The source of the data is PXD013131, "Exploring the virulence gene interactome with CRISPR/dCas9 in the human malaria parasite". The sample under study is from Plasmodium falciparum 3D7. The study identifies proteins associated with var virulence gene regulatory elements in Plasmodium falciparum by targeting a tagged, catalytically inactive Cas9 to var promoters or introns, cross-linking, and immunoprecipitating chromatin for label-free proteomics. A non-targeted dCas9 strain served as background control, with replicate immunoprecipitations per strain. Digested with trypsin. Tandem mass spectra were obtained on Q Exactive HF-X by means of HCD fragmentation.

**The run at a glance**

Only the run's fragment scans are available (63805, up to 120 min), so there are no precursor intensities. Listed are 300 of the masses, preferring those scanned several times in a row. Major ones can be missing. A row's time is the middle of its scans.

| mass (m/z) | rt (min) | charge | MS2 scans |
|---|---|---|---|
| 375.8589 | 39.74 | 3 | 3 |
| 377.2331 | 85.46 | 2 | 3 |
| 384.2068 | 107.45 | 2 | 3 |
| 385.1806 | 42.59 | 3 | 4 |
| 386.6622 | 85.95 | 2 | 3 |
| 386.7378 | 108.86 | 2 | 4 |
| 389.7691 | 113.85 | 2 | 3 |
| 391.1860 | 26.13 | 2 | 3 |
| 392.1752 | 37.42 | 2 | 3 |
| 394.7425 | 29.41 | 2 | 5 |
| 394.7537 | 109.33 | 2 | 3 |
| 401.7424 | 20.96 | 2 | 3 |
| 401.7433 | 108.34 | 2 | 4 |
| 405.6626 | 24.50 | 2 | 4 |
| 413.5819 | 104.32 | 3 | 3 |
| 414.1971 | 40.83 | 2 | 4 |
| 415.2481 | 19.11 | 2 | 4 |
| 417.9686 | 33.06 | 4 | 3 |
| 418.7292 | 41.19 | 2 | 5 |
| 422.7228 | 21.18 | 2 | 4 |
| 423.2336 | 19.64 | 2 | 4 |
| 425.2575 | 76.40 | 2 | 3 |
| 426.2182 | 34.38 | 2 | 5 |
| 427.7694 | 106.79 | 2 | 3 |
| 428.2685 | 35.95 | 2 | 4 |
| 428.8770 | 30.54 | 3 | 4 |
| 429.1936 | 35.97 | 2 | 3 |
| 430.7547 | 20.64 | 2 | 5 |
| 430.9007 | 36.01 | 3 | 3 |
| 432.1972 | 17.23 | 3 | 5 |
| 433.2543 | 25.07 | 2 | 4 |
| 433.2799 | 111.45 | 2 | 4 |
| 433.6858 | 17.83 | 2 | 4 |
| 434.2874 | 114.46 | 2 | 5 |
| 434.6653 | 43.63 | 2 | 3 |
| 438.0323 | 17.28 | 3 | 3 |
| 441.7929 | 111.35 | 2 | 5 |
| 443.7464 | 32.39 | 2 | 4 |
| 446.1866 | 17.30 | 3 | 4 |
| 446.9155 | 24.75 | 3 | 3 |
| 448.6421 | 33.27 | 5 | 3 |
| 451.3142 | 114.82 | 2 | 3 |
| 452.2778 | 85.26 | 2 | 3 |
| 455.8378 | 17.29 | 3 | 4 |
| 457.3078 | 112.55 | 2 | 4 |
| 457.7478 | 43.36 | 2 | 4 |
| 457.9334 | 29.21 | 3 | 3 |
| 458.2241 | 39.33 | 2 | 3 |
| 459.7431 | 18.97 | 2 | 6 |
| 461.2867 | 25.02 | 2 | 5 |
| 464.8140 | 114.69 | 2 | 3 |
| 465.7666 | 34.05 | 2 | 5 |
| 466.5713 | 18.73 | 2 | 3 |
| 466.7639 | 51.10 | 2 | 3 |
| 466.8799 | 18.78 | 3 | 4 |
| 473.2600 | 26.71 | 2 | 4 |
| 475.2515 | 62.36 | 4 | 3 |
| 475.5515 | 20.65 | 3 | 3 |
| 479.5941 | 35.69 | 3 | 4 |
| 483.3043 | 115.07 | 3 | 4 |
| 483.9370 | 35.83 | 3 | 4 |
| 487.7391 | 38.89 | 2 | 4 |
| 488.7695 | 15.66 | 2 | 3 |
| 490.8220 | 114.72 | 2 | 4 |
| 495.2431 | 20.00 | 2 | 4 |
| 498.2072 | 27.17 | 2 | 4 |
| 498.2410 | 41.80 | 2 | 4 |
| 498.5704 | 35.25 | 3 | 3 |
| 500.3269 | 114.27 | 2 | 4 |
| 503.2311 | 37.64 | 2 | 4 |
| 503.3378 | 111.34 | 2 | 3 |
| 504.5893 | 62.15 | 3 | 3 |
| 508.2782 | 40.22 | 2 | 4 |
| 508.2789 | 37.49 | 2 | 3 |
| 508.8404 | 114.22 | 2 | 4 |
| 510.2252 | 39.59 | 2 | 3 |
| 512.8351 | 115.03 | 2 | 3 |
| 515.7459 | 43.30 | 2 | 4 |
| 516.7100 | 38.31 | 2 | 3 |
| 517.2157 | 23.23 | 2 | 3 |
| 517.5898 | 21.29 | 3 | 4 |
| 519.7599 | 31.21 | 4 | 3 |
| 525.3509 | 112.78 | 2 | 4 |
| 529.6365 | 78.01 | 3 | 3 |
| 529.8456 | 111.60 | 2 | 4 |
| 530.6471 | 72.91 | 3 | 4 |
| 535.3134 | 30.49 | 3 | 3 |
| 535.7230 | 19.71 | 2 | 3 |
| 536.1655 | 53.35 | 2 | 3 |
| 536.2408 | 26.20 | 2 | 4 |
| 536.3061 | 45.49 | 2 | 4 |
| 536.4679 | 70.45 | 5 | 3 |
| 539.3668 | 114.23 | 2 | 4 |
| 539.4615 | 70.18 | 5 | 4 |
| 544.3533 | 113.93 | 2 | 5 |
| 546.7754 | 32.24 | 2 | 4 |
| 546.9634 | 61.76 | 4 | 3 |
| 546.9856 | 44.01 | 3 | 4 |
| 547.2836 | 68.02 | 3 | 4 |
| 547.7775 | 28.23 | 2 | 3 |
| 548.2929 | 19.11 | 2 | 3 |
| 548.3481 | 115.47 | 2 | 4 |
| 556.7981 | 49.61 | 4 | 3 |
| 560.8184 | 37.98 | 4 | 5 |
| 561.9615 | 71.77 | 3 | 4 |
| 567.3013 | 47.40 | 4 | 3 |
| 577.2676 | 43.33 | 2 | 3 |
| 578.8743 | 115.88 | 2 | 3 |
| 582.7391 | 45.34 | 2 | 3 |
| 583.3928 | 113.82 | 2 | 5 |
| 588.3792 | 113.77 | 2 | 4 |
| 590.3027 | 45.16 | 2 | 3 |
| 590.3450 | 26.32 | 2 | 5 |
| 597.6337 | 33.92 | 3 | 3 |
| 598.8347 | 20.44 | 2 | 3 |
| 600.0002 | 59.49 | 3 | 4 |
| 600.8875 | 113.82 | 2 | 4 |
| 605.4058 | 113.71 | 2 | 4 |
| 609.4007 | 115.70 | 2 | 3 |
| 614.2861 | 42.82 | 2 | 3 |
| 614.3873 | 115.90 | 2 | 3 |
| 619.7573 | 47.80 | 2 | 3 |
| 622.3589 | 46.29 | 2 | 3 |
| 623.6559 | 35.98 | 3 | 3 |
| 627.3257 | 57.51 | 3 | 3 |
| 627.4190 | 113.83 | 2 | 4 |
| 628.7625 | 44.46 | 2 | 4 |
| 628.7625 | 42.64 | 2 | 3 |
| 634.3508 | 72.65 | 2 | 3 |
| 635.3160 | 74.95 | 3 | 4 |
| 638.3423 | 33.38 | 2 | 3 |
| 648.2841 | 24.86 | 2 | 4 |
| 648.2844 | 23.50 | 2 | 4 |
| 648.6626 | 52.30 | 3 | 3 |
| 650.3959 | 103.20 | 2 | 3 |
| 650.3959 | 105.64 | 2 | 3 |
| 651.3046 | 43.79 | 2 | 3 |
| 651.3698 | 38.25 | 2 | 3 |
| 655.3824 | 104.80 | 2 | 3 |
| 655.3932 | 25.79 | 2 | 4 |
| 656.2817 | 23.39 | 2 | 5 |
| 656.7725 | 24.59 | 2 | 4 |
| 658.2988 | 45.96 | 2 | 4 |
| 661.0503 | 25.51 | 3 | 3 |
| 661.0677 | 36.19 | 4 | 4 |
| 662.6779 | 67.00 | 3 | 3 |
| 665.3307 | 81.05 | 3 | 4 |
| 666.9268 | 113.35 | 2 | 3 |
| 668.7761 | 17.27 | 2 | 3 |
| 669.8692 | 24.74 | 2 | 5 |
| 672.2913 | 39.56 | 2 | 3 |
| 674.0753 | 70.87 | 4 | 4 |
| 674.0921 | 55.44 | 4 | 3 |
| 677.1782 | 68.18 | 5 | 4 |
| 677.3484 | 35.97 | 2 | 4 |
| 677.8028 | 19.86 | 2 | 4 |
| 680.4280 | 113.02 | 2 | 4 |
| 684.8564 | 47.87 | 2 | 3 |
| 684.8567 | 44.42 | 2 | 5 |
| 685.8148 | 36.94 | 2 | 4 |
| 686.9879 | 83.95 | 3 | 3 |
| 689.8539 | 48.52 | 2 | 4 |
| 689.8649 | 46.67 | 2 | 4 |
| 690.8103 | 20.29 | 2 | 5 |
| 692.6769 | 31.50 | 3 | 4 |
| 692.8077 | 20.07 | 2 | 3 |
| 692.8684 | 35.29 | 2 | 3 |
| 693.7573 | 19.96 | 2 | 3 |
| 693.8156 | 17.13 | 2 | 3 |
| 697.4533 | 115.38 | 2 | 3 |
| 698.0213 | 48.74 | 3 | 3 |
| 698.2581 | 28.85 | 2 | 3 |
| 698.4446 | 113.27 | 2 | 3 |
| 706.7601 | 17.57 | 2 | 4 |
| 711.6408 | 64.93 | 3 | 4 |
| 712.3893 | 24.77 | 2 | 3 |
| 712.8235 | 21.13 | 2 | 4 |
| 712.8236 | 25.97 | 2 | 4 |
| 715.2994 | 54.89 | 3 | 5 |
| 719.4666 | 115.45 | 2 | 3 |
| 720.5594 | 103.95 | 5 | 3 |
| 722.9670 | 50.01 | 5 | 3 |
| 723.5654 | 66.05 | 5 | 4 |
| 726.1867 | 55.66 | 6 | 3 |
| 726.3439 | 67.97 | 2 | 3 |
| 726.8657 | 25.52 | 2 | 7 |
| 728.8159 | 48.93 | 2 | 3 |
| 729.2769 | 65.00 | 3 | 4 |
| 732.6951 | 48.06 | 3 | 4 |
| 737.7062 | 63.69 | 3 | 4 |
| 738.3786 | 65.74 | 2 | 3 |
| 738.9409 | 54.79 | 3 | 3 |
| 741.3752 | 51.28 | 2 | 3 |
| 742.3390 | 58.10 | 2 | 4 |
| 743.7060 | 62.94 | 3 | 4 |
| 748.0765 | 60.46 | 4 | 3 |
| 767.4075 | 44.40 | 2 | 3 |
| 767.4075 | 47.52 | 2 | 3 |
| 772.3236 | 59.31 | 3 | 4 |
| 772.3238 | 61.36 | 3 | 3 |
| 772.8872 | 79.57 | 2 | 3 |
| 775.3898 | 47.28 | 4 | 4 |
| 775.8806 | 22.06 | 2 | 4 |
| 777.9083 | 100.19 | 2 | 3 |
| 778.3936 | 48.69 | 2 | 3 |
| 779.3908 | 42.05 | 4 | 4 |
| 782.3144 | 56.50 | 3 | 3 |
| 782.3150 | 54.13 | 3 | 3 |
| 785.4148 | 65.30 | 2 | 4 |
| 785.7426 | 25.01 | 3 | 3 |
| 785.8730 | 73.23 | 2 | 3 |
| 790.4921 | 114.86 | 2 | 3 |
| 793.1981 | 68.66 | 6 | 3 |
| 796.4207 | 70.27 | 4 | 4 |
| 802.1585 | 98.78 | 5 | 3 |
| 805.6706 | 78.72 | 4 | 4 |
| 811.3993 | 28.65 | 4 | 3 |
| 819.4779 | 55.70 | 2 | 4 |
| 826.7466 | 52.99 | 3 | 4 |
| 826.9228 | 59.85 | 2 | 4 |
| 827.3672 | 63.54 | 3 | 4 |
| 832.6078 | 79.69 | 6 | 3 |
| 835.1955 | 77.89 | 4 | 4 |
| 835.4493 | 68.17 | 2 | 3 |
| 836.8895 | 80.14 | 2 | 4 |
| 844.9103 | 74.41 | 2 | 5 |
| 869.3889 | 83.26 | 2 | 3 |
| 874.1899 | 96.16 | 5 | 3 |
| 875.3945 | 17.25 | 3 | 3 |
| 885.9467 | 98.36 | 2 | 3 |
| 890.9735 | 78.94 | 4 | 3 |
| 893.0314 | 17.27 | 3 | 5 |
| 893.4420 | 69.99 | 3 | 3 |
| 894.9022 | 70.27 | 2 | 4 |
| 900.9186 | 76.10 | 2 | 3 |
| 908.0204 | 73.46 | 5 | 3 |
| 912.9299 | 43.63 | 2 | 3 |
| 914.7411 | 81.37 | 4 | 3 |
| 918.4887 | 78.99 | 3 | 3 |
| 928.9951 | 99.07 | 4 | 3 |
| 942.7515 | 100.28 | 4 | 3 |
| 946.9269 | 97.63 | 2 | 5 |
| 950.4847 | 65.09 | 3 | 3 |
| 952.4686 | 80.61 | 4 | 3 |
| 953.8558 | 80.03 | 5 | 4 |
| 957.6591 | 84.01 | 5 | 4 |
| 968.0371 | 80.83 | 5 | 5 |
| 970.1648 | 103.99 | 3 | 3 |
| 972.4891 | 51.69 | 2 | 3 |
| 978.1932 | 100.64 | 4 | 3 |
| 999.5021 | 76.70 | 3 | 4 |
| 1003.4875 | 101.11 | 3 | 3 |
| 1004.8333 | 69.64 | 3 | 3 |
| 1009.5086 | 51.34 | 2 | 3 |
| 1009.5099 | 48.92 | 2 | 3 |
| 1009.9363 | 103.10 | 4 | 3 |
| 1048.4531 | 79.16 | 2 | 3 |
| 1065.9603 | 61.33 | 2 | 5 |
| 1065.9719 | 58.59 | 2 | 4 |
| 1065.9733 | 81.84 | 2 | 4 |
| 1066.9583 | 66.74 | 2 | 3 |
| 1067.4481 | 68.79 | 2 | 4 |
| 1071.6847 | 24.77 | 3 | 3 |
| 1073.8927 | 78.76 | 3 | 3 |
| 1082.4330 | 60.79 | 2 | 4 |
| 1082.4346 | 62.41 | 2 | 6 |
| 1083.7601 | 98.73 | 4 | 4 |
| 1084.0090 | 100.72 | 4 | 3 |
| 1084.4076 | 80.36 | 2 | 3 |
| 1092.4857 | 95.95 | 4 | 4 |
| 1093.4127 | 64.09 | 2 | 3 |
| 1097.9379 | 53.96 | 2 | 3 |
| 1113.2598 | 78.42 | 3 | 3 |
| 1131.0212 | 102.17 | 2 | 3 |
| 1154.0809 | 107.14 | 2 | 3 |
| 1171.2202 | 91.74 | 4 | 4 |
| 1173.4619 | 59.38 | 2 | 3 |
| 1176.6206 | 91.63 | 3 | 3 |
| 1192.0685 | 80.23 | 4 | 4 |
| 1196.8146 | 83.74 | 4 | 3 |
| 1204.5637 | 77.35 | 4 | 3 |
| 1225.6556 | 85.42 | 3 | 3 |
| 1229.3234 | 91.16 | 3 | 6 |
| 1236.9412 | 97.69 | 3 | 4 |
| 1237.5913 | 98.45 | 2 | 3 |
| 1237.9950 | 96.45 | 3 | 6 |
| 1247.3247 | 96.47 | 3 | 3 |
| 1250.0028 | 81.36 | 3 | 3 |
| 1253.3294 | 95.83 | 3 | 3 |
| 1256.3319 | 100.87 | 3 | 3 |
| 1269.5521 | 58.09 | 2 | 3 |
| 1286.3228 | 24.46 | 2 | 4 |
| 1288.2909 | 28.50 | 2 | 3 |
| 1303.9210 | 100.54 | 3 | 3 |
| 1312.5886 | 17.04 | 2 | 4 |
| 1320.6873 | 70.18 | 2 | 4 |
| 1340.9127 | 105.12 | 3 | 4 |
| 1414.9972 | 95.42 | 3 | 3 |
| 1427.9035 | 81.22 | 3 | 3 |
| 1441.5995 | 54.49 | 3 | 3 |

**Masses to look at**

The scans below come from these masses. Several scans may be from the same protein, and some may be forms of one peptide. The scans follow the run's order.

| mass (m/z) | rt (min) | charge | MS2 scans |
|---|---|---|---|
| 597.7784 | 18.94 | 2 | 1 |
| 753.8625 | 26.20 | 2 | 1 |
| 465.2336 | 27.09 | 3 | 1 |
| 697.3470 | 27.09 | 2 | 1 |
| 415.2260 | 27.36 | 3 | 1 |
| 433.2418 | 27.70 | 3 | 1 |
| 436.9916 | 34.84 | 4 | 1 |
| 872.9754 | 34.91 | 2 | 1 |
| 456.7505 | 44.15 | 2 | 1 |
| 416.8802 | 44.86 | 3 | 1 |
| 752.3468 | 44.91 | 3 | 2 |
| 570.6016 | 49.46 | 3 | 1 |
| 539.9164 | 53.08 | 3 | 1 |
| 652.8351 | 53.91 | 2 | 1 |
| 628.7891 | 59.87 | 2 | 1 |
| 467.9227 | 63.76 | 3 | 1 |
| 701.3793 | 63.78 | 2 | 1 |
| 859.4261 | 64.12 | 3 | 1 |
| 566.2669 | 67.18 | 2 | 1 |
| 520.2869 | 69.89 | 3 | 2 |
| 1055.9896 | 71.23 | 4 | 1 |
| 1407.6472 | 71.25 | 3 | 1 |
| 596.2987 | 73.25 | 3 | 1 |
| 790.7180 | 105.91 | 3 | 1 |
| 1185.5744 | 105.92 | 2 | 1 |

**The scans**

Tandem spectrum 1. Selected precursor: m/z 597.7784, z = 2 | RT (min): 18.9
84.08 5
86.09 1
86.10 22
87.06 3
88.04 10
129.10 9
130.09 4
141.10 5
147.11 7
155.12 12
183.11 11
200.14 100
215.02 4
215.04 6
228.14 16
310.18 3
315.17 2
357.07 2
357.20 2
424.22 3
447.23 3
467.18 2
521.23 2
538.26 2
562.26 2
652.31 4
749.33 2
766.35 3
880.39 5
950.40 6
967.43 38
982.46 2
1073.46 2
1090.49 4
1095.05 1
Ions assigned:
147.11 y1 +K
310.18 y2 +Y
424.22 y3 +N
538.26 y4 +N
652.31 y5 +N
766.35 y6 +N
880.39 y7 +N
967.43 y8 +S
228.14 b2 +NI
315.17 b3 +S
129.10 y1-H2O
130.09 y1-NH3
521.23 y4-NH3
749.33 y6-NH3
950.40 y8-NH3
87.06 a1
200.14 a2
84.08 imm K-NH3
86.10 imm L/I
Top candidate: NISNNNNNYK
Assignment confidence: 99%
Source protein: Rhoptry protein (PF3D7_1229300, Q8I5C6)

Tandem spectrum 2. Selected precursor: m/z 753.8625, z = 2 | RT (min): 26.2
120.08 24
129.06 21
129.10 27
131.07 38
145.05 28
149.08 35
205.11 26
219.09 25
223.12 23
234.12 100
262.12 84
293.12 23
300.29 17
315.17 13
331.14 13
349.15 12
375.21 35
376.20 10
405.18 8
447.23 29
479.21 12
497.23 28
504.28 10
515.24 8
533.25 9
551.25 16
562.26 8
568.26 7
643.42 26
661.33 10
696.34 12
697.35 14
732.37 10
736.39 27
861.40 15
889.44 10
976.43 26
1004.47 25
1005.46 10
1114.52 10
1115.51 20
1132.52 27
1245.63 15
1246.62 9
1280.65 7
Ions assigned:
504.28 y4
889.44 y7 +EQQ
1004.47 y8 +D
1132.52 y9 +Q
1245.63 y10 +I
262.12 b2 +NF
375.21 b3 +I
129.10 y1-H2O
1114.52 y9-H2O
1115.51 y9-NH3
234.12 a2
120.08 imm F
Top candidate: NFIQDEQQDKNK
Assignment confidence: 90%
Source protein: Rhoptry protein (PF3D7_1229300, Q8I5C6)

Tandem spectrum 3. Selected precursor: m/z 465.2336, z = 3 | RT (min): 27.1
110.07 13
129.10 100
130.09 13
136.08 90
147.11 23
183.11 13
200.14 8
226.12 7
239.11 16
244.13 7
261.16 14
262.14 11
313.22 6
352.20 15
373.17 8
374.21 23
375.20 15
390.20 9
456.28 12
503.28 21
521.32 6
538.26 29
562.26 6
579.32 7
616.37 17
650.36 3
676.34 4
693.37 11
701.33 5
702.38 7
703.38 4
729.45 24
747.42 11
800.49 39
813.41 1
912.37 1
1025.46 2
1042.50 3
Ions assigned:
147.11 y1 +K
261.16 y2 +N
375.20 y3 +N
538.26 y4 +Y
701.33 y5 +Y
1042.50 y8 +INN
352.20 b3 +ITH
579.32 b5 +IN
693.37 b6 +N
129.10 y1-H2O
130.09 y1-NH3
244.13 y2-NH3
1025.46 y8-NH3
676.34 b6-NH3
239.11 TH internal
110.07 imm H
136.08 imm Y
Top candidate: ITHINNYYNNK
Assignment confidence: 99%
Source protein: Rhoptry protein (PF3D7_1229300, Q8I5C6)
Looks chimeric with: KALILQDK [z=2] - b2 200.14, y2 262.14, b3 313.22, y3 390.20, y4 503.28, y5 616.37, y6 729.45, y7 800.49

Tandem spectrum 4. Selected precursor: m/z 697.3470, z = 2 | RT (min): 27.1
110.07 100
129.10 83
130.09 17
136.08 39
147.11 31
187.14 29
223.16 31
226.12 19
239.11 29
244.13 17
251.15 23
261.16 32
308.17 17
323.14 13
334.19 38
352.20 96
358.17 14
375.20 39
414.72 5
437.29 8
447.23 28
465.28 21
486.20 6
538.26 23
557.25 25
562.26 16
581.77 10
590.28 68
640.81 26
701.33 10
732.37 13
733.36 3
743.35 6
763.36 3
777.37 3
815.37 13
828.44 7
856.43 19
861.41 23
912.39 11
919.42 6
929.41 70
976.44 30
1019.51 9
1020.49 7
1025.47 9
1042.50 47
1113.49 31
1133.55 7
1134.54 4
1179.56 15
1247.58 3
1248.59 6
Same neutral mass as scan 3, in a different charge state and at about the same time. Shared peaks include scan 3's b3, y1, y2, y3, y4, y5 and y8.
Ions assigned:
147.11 y1 +K
261.16 y2 +N
375.20 y3 +N
538.26 y4 +Y
701.33 y5 +Y
815.37 y6 +N
929.41 y7 +N
1042.50 y8 +I
1179.56 y9 +H
590.28 y9++
640.81 y10++ +T
352.20 b3 +ITH
465.28 b4 +I
856.43 b7 +NNY
1019.51 b8 +Y
1133.55 b9 +N
1247.58 b10 +N
129.10 y1-H2O
130.09 y1-NH3
244.13 y2-NH3
358.17 y3-NH3
912.39 y7-NH3
1025.47 y8-NH3
581.77 y9-NH3++
334.19 b3-H2O
187.14 a2
437.29 a4
828.44 a7
223.16 HI-CO internal
239.11 TH internal
251.15 HI internal
110.07 imm H
136.08 imm Y
Top candidate: ITHINNYYNNK
Assignment confidence: 99%
Source protein: Rhoptry protein (PF3D7_1229300, Q8I5C6)

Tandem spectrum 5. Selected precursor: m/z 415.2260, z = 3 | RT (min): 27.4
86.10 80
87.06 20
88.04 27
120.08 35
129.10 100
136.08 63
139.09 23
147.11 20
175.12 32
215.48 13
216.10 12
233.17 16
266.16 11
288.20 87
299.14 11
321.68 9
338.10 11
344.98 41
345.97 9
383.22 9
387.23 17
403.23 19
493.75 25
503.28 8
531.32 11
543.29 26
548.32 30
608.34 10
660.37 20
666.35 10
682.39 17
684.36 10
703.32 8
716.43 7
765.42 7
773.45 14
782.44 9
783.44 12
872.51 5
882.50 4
Ions assigned:
175.12 y1 +R
288.20 y2 +I
403.23 y3 +D
531.32 y4 +K
266.16 y4++
660.37 y5 +E
773.45 y6 +I
387.23 y6++
872.51 y7 +V
321.68 y5-H2O++
87.06 a1
216.10 a2
86.10 imm L/I
88.04 imm D
Top candidate: NEQVIEKDIR
Assignment confidence: 99%
Source protein: Rhoptry protein (PF3D7_1229300, Q8I5C6)

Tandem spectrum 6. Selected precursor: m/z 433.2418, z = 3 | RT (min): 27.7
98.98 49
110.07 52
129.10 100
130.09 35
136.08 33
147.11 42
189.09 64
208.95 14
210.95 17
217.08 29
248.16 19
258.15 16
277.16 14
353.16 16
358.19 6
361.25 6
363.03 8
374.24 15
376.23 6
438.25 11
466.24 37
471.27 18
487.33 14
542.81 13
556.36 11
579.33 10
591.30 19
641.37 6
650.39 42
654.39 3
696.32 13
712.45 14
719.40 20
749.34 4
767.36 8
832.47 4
Ions assigned:
147.11 y1 +K
248.16 y2 +T
361.25 y3 +I
591.30 y5 +DD
719.40 y6 +K
832.47 y7 +L
353.16 b3 +HTN
466.24 b4 +I
579.33 b5 +L
129.10 y1-H2O
130.09 y1-NH3
438.25 a4
110.07 imm H
Top candidate: HTNILKDDITK
Assignment confidence: 99%
Source protein: Rhoptry protein (PF3D7_1229300, Q8I5C6)

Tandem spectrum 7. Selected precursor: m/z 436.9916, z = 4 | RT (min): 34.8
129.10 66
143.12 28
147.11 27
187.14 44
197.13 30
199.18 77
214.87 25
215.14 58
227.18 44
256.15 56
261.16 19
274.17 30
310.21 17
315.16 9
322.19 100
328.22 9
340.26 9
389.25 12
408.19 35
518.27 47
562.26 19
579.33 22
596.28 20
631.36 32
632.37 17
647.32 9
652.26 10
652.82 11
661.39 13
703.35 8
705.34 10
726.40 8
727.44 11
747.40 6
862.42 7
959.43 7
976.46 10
Ions assigned:
147.11 y1 +K
261.16 y2 +N
389.25 y3 +K
632.37 y5 +KD
747.40 y6 +D
862.42 y7 +D
976.46 y8 +N
596.28 y10++ +SQ
652.82 y11++ +L
703.35 y12++ +T
227.18 b2 +LL
340.26 b3 +L
129.10 y1-H2O
959.43 y8-NH3
199.18 a2
310.21 LLT-H2O internal
328.22 LLT internal
Top candidate: LLLTLSQNDDKDKNK
Assignment confidence: 99%
Source protein: Rhoptry protein (PF3D7_1229300, Q8I5C6)

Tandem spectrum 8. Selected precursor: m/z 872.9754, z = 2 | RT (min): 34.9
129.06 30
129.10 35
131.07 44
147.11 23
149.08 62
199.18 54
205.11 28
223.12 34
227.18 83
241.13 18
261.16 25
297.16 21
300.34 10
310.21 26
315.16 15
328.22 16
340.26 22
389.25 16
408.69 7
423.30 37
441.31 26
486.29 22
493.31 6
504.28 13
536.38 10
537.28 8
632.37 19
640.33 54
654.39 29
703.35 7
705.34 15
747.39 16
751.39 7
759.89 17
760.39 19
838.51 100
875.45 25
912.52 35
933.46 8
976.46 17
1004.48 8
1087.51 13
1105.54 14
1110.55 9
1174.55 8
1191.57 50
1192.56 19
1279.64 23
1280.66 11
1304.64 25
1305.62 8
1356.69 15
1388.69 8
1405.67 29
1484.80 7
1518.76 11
The same neutral mass as scan 7, at another charge and at about the same time. The peaks in common include scan 7's b3, y1, y2, y3, y5, y6, y8 and y12++.
Ions assigned:
147.11 y1 +K
261.16 y2 +N
389.25 y3 +K
504.28 y4 +D
632.37 y5 +K
747.39 y6 +D
976.46 y8 +ND
1191.57 y10 +SQ
1304.64 y11 +L
1405.67 y12 +T
703.35 y12++
1518.76 y13 +L
759.89 y13++
227.18 b2 +LL
340.26 b3 +L
441.31 b4 +T
1356.69 b12
1484.80 b13 +K
129.10 y1-H2O
1087.51 y9-NH3
1174.55 y10-NH3
1388.69 y12-NH3
751.39 y13-NH3++
423.30 b4-H2O
536.38 b5-H2O
199.18 a2
310.21 LLT-H2O internal
328.22 LLT internal
760.39 y13++ isotope
Top candidate: LLLTLSQNDDKDKNK
Assignment confidence: 99%
Source protein: Rhoptry protein (PF3D7_1229300, Q8I5C6)

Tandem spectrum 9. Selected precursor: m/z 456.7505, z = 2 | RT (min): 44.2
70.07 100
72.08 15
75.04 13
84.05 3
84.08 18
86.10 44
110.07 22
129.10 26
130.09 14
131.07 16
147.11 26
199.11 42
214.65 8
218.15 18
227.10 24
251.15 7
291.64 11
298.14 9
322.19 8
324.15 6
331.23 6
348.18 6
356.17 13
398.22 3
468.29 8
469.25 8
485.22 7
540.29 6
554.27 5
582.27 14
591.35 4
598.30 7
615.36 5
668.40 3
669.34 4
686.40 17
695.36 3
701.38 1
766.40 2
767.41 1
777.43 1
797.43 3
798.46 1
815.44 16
Ions assigned:
147.11 y1 +K
218.15 y2 +A
331.23 y3 +L
468.29 y4 +H
615.36 y5 +F
686.40 y6 +A
815.44 y7 +E
227.10 b2 +PE
298.14 b3 +A
582.27 b5 +FH
291.64 b5++
695.36 b6 +L
348.18 b6++
766.40 b7 +A
129.10 y1-H2O
130.09 y1-NH3
797.43 y7-H2O
199.11 a2
554.27 a5
251.15 HL internal
322.19 HLA internal
356.17 AFH internal
398.22 FHL internal
485.22 EAFH internal
70.07 imm P
84.05 imm E-H2O
84.08 imm K-NH3
86.10 imm L/I
110.07 imm H
Top candidate: PEAFHLAK
Assignment confidence: 99%
Source protein: Rhoptry protein (PF3D7_1229300, Q8I5C6)

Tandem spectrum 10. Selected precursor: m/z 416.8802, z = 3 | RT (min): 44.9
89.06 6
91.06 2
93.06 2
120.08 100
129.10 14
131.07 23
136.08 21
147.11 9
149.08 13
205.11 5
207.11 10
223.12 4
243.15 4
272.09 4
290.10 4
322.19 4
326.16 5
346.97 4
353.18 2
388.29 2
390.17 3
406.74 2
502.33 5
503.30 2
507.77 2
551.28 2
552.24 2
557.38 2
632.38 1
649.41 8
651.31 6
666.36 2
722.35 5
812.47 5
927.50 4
Ions assigned:
147.11 y1 +K
388.29 y3 +KL
502.33 y4 +N
649.41 y5 +F
812.47 y6 +Y
406.74 y6++
927.50 y7 +D
507.77 y8++ +S
551.28 y9++ +S
129.10 y1-H2O
632.38 y5-NH3
207.11 a2
243.15 NK internal
272.09 SSD-H2O internal
290.10 SSD internal
503.30 FNKL internal
120.08 imm F
136.08 imm Y
Top candidate: FSSDYFNKLK
Assignment confidence: 99%
Source protein: Rhoptry protein (PF3D7_1229300, Q8I5C6)

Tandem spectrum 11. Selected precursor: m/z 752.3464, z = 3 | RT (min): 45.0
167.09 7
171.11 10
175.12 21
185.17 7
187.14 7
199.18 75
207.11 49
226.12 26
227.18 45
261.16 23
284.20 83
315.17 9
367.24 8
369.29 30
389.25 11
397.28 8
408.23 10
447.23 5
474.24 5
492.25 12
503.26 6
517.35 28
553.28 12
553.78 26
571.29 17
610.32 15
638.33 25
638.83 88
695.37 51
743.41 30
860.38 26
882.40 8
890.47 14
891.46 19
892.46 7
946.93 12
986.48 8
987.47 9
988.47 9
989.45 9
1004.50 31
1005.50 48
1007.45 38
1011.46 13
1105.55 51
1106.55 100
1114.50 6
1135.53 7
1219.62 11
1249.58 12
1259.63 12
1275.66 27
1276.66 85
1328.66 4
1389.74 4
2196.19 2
Ions assigned:
261.16 y2 +NK
408.23 y3 +F
571.29 y4 +Y
860.38 y7 +SSD
1007.45 y8 +F
1135.53 y9 +K
1249.58 y10 +N
882.40 y15++
946.93 y16++ +E
492.25 b4
553.28 y4-H2O
474.24 b4-H2O
207.11 a2
Top candidate: SFKEEGDNVNKFSSDYFNK
Assignment confidence: 99%
Source protein: Rhoptry protein (PF3D7_1229300, Q8I5C6)

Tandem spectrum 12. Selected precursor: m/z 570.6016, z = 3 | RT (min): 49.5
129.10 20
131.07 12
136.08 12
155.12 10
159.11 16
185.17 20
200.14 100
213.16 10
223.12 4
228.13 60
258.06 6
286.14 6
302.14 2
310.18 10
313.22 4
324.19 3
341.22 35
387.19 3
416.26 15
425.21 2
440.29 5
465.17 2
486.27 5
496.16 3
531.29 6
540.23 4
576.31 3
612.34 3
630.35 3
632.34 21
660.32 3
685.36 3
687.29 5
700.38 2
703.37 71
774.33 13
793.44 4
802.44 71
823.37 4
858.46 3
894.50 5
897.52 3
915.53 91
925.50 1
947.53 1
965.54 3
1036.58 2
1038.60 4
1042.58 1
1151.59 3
Ions assigned:
310.18 y2 +YK
425.21 y3 +D
540.23 y4 +D
687.29 y5 +F
774.33 y6 +S
660.32 b6
823.37 b7 +Y
129.10 y1-H2O
159.11 a2
136.08 imm Y
Top candidate: SVEKESYLSFDDYK
Assignment confidence: 90%
Source protein: Rhoptry protein (PF3D7_1229300, Q8I5C6)

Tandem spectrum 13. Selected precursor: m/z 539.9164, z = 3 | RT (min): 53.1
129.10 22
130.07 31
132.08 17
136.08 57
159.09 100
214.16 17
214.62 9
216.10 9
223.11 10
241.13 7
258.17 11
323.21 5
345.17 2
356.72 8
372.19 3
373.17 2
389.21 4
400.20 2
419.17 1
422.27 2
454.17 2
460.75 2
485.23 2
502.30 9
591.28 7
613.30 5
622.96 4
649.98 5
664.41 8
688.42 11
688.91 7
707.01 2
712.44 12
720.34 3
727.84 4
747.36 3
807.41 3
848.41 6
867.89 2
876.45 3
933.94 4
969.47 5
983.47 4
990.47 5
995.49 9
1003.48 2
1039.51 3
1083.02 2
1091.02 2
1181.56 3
Ions assigned:
747.36 y6
848.41 y7 +T
995.49 y8 +F
1181.56 y9 +W
591.28 y9++
727.84 y11++ +SW
129.10 y1-H2O
130.07 y2-NH3++
373.17 y3-H2O
419.17 b3-H2O
223.11 a2
216.10 TN internal
136.08 imm Y
159.09 imm W
Top candidate: YSWWFTNKNDEK
Assignment confidence: 90%
Source protein: Rhoptry protein (PF3D7_1229300, Q8I5C6)

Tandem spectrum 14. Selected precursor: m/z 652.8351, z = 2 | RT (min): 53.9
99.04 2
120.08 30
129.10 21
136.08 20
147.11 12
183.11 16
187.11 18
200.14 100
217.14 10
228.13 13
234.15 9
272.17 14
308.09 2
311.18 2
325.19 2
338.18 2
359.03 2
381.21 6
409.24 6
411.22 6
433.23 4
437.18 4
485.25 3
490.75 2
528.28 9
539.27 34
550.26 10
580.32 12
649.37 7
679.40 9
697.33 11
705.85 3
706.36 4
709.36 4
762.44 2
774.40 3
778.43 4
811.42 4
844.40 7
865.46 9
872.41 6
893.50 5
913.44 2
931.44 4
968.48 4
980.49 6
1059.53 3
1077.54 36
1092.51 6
Ions assigned:
147.11 y1 +K
234.15 y2 +S
381.21 y3 +F
528.28 y4 +F
778.43 y6 +HL
865.46 y7 +S
433.23 y7++
980.49 y8 +D
490.75 y8++
1077.54 y9 +P
539.27 y9++
228.13 b2 +NL
325.19 b3 +P
129.10 y1-H2O
1059.53 y9-H2O
200.14 a2
338.18 SHL internal
437.18 PDSH internal
485.25 SHLF internal
550.26 PDSHL internal
697.33 PDSHLF internal
120.08 imm F
Top candidate: NLPDSHLFFSK
Assignment confidence: 99%
Source protein: Rhoptry protein (PF3D7_1229300, Q8I5C6)

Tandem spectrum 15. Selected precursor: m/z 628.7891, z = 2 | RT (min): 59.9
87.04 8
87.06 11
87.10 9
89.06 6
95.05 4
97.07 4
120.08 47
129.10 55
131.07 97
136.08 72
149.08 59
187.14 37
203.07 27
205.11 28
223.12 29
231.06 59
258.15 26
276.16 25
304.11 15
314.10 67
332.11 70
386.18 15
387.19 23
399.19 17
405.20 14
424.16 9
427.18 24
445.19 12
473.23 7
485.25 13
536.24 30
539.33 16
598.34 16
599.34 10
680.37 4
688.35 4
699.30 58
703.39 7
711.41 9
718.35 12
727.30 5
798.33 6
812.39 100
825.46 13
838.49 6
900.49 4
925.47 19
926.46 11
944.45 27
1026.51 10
Ions assigned:
276.16 y2 +EK
405.20 y3 +E
536.24 y4 +M
699.30 y5 +Y
812.39 y6 +L
925.47 y7 +I
1026.51 y8 +T
231.06 b2 +DD
332.11 b3 +T
445.19 b4 +I
129.10 y1-H2O
258.15 y2-H2O
387.19 y3-H2O
314.10 b3-H2O
427.18 b4-H2O
203.07 a2
304.11 a3
424.16 YME internal
136.08 imm Y
Top candidate: DDTILYMEEK
Assignment confidence: 99%
Source protein: Rhoptry protein (PF3D7_1229300, Q8I5C6)
Looks chimeric with: THFVLLNIPEYAEHAK [z=3] - b3 386.18, b4 485.25, y6 718.35, b7 825.46, y8 944.45

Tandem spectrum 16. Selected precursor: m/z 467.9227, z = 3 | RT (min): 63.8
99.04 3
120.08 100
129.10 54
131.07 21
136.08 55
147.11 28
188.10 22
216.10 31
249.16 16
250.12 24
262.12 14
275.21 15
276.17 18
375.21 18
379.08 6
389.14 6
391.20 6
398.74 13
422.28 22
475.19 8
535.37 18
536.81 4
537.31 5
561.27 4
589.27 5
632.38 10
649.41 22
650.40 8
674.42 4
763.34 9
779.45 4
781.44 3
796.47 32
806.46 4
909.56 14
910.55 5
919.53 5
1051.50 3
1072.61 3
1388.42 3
Ions assigned:
147.11 y1 +K
275.21 y2 +K
422.28 y3 +F
535.37 y4 +L
649.41 y5 +N
796.47 y6 +F
398.74 y6++
909.56 y7 +L
1072.61 y8 +Y
536.81 y8++
216.10 b2 +NT
129.10 y1-H2O
632.38 y5-NH3
779.45 y6-NH3
475.19 b4-H2O
589.27 b5-NH3
188.10 a2
262.12 FN internal
276.17 FK internal
375.21 LFN internal
391.20 NYL internal
120.08 imm F
136.08 imm Y
537.31 y8++ isotope
Top candidate: NTNYLFNLFKK
Assignment confidence: 99%
Source protein: Rhoptry protein (PF3D7_1229300, Q8I5C6)

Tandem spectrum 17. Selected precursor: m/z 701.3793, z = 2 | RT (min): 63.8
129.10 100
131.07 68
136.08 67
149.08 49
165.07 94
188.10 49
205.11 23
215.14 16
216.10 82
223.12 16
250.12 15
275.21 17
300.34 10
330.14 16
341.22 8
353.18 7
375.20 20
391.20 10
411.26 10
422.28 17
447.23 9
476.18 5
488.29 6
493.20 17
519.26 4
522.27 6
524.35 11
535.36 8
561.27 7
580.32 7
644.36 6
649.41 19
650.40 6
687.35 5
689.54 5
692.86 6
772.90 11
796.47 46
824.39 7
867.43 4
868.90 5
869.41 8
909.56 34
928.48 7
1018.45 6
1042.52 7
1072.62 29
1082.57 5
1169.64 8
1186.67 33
Same neutral mass as scan 16, at another charge and at about the same time. Shared peaks include scan 16's b2, y2, y3, y4, y5, y6, y7 and y8.
Ions assigned:
275.21 y2 +KK
422.28 y3 +F
535.36 y4 +L
649.41 y5 +N
796.47 y6 +F
909.56 y7 +L
1072.62 y8 +Y
1186.67 y9 +N
644.36 y10++ +T
216.10 b2 +NT
330.14 b3 +N
493.20 b4 +Y
129.10 y1-H2O
1169.64 y9-NH3
476.18 b4-NH3
188.10 a2
692.86 parent-NH3++
375.20 LFN internal
391.20 NYL internal
488.29 LFNL internal
136.08 imm Y
Top candidate: NTNYLFNLFKK
Assignment confidence: 99%
Source protein: Rhoptry protein (PF3D7_1229300, Q8I5C6)

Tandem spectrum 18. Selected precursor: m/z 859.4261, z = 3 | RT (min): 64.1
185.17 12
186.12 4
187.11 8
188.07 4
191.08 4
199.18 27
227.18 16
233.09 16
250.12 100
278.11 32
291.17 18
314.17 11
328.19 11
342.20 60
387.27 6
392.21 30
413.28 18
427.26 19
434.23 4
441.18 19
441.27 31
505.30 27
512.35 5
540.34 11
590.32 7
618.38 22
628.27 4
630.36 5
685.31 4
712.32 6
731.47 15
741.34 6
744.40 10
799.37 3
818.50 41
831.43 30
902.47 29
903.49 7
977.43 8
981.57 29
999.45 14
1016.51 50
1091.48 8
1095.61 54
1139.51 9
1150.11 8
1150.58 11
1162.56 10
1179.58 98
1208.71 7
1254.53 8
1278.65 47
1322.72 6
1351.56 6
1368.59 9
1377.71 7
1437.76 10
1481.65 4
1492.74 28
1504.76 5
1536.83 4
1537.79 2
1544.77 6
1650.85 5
Ions assigned:
291.17 y3 +SGK
392.21 y4 +T
505.30 y5 +L
618.38 y6 +L
731.47 y7 +L
818.50 y8 +S
981.57 y9 +Y
1095.61 y10 +N
1208.71 y11 +I
1322.72 y12 +N
1437.76 y13 +D
1536.83 y14 +V
1650.85 y15 +N
278.11 b2 +NY
441.18 b3 +Y
1139.51 b9
1254.53 b10 +D
1368.59 b11 +N
1481.65 b12 +I
741.34 b12++
186.12 y2-H2O
187.11 y2-NH3
1351.56 b11-NH3
250.12 a2
199.18 LL-CO internal
227.18 LL internal
Top candidate: NYYENNKNVDNINYSLLLTSGK
Assignment confidence: 99%
Source protein: Rhoptry protein (PF3D7_1229300, Q8I5C6)

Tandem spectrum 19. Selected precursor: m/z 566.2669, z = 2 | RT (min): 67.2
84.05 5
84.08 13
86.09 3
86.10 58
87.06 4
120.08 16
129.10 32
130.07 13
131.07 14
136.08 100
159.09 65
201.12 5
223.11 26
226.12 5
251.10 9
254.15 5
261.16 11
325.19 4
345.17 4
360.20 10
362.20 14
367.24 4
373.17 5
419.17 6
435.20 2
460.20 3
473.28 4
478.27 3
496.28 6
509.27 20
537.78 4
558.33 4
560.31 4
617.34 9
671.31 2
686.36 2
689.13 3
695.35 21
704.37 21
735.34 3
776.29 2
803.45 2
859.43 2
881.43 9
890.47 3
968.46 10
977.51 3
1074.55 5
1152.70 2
Against scan 13, this peptide measures about 486.21 Da lighter. Moved by the same mass: scan 13's y7 to 362.20 (y3 here), y8 to 509.27 (y4 here), y9 to 695.35 (y5 here).
Ions assigned:
261.16 y2 +NK
362.20 y3 +T
509.27 y4 +F
695.35 y5 +W
881.43 y6 +W
968.46 y7 +S
251.10 b2 +YS
129.10 y1-H2O
345.17 y3-NH3
419.17 b3-H2O
223.11 a2
373.17 WW internal
435.20 WFT internal
460.20 SWW internal
84.08 imm K-NH3
87.06 imm N
120.08 imm F
136.08 imm Y
159.09 imm W
Top candidate: YSWWFTNK
Assignment confidence: 99%
Source protein: Rhoptry protein (PF3D7_1229300, Q8I5C6)

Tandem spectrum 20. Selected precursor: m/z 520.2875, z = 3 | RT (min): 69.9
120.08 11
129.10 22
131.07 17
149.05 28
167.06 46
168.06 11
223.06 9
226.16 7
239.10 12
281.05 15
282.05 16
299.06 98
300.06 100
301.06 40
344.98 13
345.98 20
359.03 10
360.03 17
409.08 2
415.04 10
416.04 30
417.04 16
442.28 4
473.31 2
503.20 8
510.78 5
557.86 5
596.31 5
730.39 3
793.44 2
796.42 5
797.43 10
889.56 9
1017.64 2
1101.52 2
Ions assigned:
473.31 y4
889.56 y8
1017.64 y9 +K
557.86 y10++ +P
730.39 y13++ +DDD
129.10 y1-H2O
120.08 imm F
Top candidate: VDDDPKGFVLNLVK
Assignment confidence: 90%
Source protein: Rhoptry protein (PF3D7_1229300, Q8I5C6)

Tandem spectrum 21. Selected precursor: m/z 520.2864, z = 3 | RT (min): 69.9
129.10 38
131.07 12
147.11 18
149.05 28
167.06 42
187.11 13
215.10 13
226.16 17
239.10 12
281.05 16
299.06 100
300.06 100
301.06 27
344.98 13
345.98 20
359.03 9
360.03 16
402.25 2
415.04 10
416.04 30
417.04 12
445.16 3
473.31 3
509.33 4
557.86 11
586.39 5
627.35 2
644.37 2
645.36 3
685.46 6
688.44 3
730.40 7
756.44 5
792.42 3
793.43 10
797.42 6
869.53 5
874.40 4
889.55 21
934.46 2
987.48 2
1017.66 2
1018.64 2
The same precursor as scan 20 and at about the same time. Shared peaks include scan 20's y4, y8, y9, y10++ and y13++.
Ions assigned:
147.11 y1 +K
473.31 y4 +NLV
586.39 y5 +L
685.46 y6 +V
889.55 y8 +GF
1017.66 y9 +K
509.33 y9++
557.86 y10++ +P
730.40 y13++ +DDD
215.10 b2 +VD
445.16 b4 +DD
874.40 b8
129.10 y1-H2O
187.11 a2
Top candidate: VDDDPKGFVLNLVK
Assignment confidence: 99%
Source protein: Rhoptry protein (PF3D7_1229300, Q8I5C6)

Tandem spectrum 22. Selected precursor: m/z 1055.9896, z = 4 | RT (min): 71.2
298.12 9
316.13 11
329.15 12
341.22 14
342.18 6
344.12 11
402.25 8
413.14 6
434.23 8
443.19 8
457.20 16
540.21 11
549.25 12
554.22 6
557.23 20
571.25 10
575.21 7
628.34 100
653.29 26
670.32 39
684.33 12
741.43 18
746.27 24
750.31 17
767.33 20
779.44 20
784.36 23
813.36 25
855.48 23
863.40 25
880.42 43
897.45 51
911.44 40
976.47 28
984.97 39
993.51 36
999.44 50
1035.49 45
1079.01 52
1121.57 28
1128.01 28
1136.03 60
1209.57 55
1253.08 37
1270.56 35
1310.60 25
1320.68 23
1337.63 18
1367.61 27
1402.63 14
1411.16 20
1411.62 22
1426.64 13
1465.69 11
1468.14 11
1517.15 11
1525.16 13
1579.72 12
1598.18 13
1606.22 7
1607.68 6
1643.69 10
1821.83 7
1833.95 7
Ions assigned:
402.25 y3 +QVR
628.34 y5 +PE
741.43 y6 +L
855.48 y7 +N
1121.57 y9 +HE
1337.63 y11 +TD
1465.69 y12 +Q
1579.72 y13 +N
1821.83 y15 +NQ
911.44 y15++
984.97 y16++ +F
1035.49 y17++ +T
1079.01 y18++ +S
1136.03 y19++ +N
1209.57 y20++ +F
1253.08 y21++ +S
1606.22 y27++
329.15 b3 +NVD
443.19 b4 +N
557.23 b5 +N
670.32 b6 +L
784.36 b7 +N
897.45 b8 +L
540.21 b5-NH3
653.29 b6-NH3
767.33 b7-NH3
880.42 b8-NH3
993.51 b9-NH3
298.12 NNS-H2O internal
316.13 NNS internal
341.22 LNL internal
342.18 NNL internal
344.12 DNN internal
457.20 DNNL internal
Top candidate: NVDNNLNLLYNNSNNSFNSTFNQNQTDHENLPEQVR
Assignment confidence: 99%
Source protein: Rhoptry protein (PF3D7_1229300, Q8I5C6)

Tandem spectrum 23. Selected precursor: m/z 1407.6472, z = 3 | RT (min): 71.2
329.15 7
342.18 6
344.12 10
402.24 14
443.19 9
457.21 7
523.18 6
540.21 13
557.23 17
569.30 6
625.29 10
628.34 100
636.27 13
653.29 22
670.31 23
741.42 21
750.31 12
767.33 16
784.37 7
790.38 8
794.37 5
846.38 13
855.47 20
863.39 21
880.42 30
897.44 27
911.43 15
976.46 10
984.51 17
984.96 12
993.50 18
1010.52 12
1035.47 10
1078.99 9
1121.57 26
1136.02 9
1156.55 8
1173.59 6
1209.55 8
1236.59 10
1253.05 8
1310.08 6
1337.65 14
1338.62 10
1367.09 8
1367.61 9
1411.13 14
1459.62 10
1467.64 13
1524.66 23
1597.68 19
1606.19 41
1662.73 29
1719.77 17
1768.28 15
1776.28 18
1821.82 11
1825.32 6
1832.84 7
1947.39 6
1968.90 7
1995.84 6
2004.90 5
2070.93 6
Same neutral mass as scan 22, at another charge and at about the same time. Shared peaks include scan 22's y15++, y16++, y17++, y18++, y19++, y20++, y21++ and y27++.
Ions assigned:
402.24 y3 +QVR
628.34 y5 +PE
741.42 y6 +L
855.47 y7 +N
984.51 y8 +E
1121.57 y9 +H
1236.59 y10 +D
1337.65 y11 +T
790.38 y13++ +NQ
1821.82 y15 +NQ
911.43 y15++
1968.90 y16 +F
984.96 y16++
1035.47 y17++ +T
1078.99 y18++ +S
1136.02 y19++ +N
1209.55 y20++ +F
1253.05 y21++ +S
1310.08 y22++ +N
1467.64 y25++ +NSN
1524.66 y26++ +N
1606.19 y27++ +Y
1662.73 y28++ +L
1776.28 y30++ +NL
1832.84 y31++ +L
329.15 b3 +NVD
443.19 b4 +N
557.23 b5 +N
670.31 b6 +L
784.37 b7 +N
897.44 b8 +L
1010.52 b9 +L
1173.59 b10 +Y
976.46 y16-NH3++
1597.68 y27-NH3++
540.21 b5-NH3
653.29 b6-NH3
767.33 b7-NH3
880.42 b8-NH3
993.50 b9-NH3
1156.55 b10-NH3
342.18 NNL internal
344.12 DNN internal
457.21 DNNL internal
Top candidate: NVDNNLNLLYNNSNNSFNSTFNQNQTDHENLPEQVR
Assignment confidence: 99%
Source protein: Rhoptry protein (PF3D7_1229300, Q8I5C6)

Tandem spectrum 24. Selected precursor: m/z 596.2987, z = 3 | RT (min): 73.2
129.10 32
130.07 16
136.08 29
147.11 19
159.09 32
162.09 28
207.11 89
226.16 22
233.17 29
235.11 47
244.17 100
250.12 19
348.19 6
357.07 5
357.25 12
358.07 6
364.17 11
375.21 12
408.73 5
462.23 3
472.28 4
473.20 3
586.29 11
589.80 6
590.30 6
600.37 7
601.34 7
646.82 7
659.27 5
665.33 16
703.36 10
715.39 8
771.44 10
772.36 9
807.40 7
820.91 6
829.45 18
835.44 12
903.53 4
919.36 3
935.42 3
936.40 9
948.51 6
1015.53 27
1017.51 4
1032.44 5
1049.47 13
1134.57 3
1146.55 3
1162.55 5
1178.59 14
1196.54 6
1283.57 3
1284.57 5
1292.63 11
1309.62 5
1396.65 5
Ions assigned:
147.11 y1 +K
244.17 y2 +P
357.25 y3 +I
472.28 y4 +D
600.37 y5 +K
715.39 y6 +D
829.45 y7 +N
1015.53 y8 +W
1178.59 y9 +Y
589.80 y9++
1292.63 y10 +N
646.82 y10++
703.36 y11++ +L
235.11 b2 +FS
772.36 b6
129.10 y1-H2O
226.16 y2-H2O
364.17 b3-H2O
207.11 a2
590.30 parent-H2O+++
348.19 SFL internal
375.21 FLN internal
462.23 SFLN internal
473.20 NDKD internal
136.08 imm Y
159.09 imm W
Top candidate: FSFLNYWNDKDIPK
Assignment confidence: 99%
Source protein: Rhoptry protein (PF3D7_1229300, Q8I5C6)

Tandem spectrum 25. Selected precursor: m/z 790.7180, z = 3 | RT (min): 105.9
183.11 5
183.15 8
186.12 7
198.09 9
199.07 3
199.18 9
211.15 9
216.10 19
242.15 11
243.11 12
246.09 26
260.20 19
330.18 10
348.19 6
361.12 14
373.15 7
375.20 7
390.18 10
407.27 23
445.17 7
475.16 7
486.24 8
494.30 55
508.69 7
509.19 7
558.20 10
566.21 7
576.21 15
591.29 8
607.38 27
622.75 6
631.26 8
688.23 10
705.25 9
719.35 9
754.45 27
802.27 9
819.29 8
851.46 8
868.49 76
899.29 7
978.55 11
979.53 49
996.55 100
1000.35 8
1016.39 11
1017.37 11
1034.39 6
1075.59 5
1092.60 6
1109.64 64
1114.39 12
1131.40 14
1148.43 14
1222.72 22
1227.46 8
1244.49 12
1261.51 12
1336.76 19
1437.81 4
Ions assigned:
260.20 y2 +IK
407.27 y3 +F
494.30 y4 +S
607.38 y5 +L
754.45 y6 +F
868.49 y7 +N
996.55 y8 +Q
1109.64 y9 +L
1222.72 y10 +L
1336.76 y11 +N
1437.81 y12 +T
246.09 b2 +MN
361.12 b3 +D
475.16 b4 +N
576.21 b5 +T
705.25 b6 +E
819.29 b7 +N
1034.39 b9 +NT
1148.43 b10 +N
1261.51 b11 +L
851.46 y7-NH3
978.55 y8-H2O
979.53 y8-NH3
1092.60 y9-NH3
558.20 b5-H2O
688.23 b6-NH3
802.27 b7-NH3
1131.40 b10-NH3
1244.49 b11-NH3
198.09 NT-H2O internal
216.10 NT internal
242.15 LQ internal
243.11 QN internal
330.18 FLS-H2O internal
348.19 FLS internal
375.20 NFL internal
390.18 QNF internal
445.17 NDNT internal
Top candidate: MNDNTENNTNLLQNFLSFIK
Assignment confidence: 99%
Source protein: Rhoptry protein (PF3D7_1229300, Q8I5C6)

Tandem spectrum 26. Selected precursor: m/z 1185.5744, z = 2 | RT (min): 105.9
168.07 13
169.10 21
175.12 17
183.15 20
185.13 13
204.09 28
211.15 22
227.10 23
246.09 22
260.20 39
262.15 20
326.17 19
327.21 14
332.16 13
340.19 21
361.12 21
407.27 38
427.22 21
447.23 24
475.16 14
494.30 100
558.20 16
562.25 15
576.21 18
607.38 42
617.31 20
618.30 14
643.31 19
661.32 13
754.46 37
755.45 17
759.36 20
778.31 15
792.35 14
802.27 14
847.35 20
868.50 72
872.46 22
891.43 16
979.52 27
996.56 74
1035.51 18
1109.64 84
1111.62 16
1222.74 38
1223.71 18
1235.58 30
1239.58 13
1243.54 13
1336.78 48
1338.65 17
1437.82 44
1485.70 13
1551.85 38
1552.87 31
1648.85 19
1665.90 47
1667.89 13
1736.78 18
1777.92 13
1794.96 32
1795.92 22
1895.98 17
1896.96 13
The same neutral mass as scan 25, at another charge and at about the same time. The peaks in common include scan 25's y5, y6, y7, y8, y9, y10, y11 and y12.
Ions assigned:
260.20 y2 +IK
407.27 y3 +F
494.30 y4 +S
607.38 y5 +L
754.46 y6 +F
868.50 y7 +N
996.56 y8 +Q
1109.64 y9 +L
1222.74 y10 +L
1336.78 y11 +N
1437.82 y12 +T
1551.85 y13 +N
1665.90 y14 +N
1794.96 y15 +E
1895.98 y16 +T
246.09 b2 +MN
361.12 b3 +D
475.16 b4 +N
576.21 b5 +T
979.52 y8-NH3
1777.92 y15-NH3
558.20 b5-H2O
802.27 b7-NH3
Top candidate: MNDNTENNTNLLQNFLSFIK
Assignment confidence: 99%
Source protein: Rhoptry protein (PF3D7_1229300, Q8I5C6)

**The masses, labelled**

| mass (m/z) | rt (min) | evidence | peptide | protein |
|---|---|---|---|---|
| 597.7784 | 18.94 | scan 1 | NISNNNNNYK | Rhoptry protein (Q8I5C6) |
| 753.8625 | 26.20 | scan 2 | NFIQDEQQDKNK | Rhoptry protein (Q8I5C6) |
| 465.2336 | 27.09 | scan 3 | ITHINNYYNNK | Rhoptry protein (Q8I5C6) |
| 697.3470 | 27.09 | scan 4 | ITHINNYYNNK | Rhoptry protein (Q8I5C6) |
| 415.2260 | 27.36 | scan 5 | NEQVIEKDIR | Rhoptry protein (Q8I5C6) |
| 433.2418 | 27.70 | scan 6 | HTNILKDDITK | Rhoptry protein (Q8I5C6) |
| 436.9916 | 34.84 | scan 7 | LLLTLSQNDDKDKNK | Rhoptry protein (Q8I5C6) |
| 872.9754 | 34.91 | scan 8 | LLLTLSQNDDKDKNK | Rhoptry protein (Q8I5C6) |
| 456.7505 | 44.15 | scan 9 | PEAFHLAK | Rhoptry protein (Q8I5C6) |
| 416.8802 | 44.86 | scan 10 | FSSDYFNKLK | Rhoptry protein (Q8I5C6) |
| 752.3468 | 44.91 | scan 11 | SFKEEGDNVNKFSSDYFNK | Rhoptry protein (Q8I5C6) |
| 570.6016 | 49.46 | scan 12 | SVEKESYLSFDDYK | Rhoptry protein (Q8I5C6) |
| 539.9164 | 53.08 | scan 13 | YSWWFTNKNDEK | Rhoptry protein (Q8I5C6) |
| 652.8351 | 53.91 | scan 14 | NLPDSHLFFSK | Rhoptry protein (Q8I5C6) |
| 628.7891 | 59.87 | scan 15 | DDTILYMEEK | Rhoptry protein (Q8I5C6) |
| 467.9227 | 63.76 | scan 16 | NTNYLFNLFKK | Rhoptry protein (Q8I5C6) |
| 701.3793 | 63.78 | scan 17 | NTNYLFNLFKK | Rhoptry protein (Q8I5C6) |
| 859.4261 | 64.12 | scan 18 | NYYENNKNVDNINYSLLLTSGK | Rhoptry protein (Q8I5C6) |
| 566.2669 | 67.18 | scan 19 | YSWWFTNK | Rhoptry protein (Q8I5C6) |
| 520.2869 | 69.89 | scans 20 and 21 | VDDDPKGFVLNLVK | Rhoptry protein (Q8I5C6) |
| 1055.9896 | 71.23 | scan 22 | NVDNNLNLLYNNSNNSFNSTFNQNQTDHENLPEQVR | Rhoptry protein (Q8I5C6) |
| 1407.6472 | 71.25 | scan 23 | NVDNNLNLLYNNSNNSFNSTFNQNQTDHENLPEQVR | Rhoptry protein (Q8I5C6) |
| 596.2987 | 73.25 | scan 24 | FSFLNYWNDKDIPK | Rhoptry protein (Q8I5C6) |
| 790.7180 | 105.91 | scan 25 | MNDNTENNTNLLQNFLSFIK | Rhoptry protein (Q8I5C6) |
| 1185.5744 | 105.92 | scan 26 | MNDNTENNTNLLQNFLSFIK | Rhoptry protein (Q8I5C6) |

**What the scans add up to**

- Scans 1, 2, 3, 4, 5, 6, 7, 8, 9, 10, 11, 12, 13, 14, 15, 16, 17, 18, 19, 20, 21, 22, 23, 24, 25 and 26: 20 peptides of Rhoptry protein (PF3D7_1229300, Q8I5C6). These scans cover residues 30-37, 129-138, 161-260, 301-312, 314-349, 415-428, 539-574, 605-618, 645-654, 764-773 and 793-804 of its 990 residues.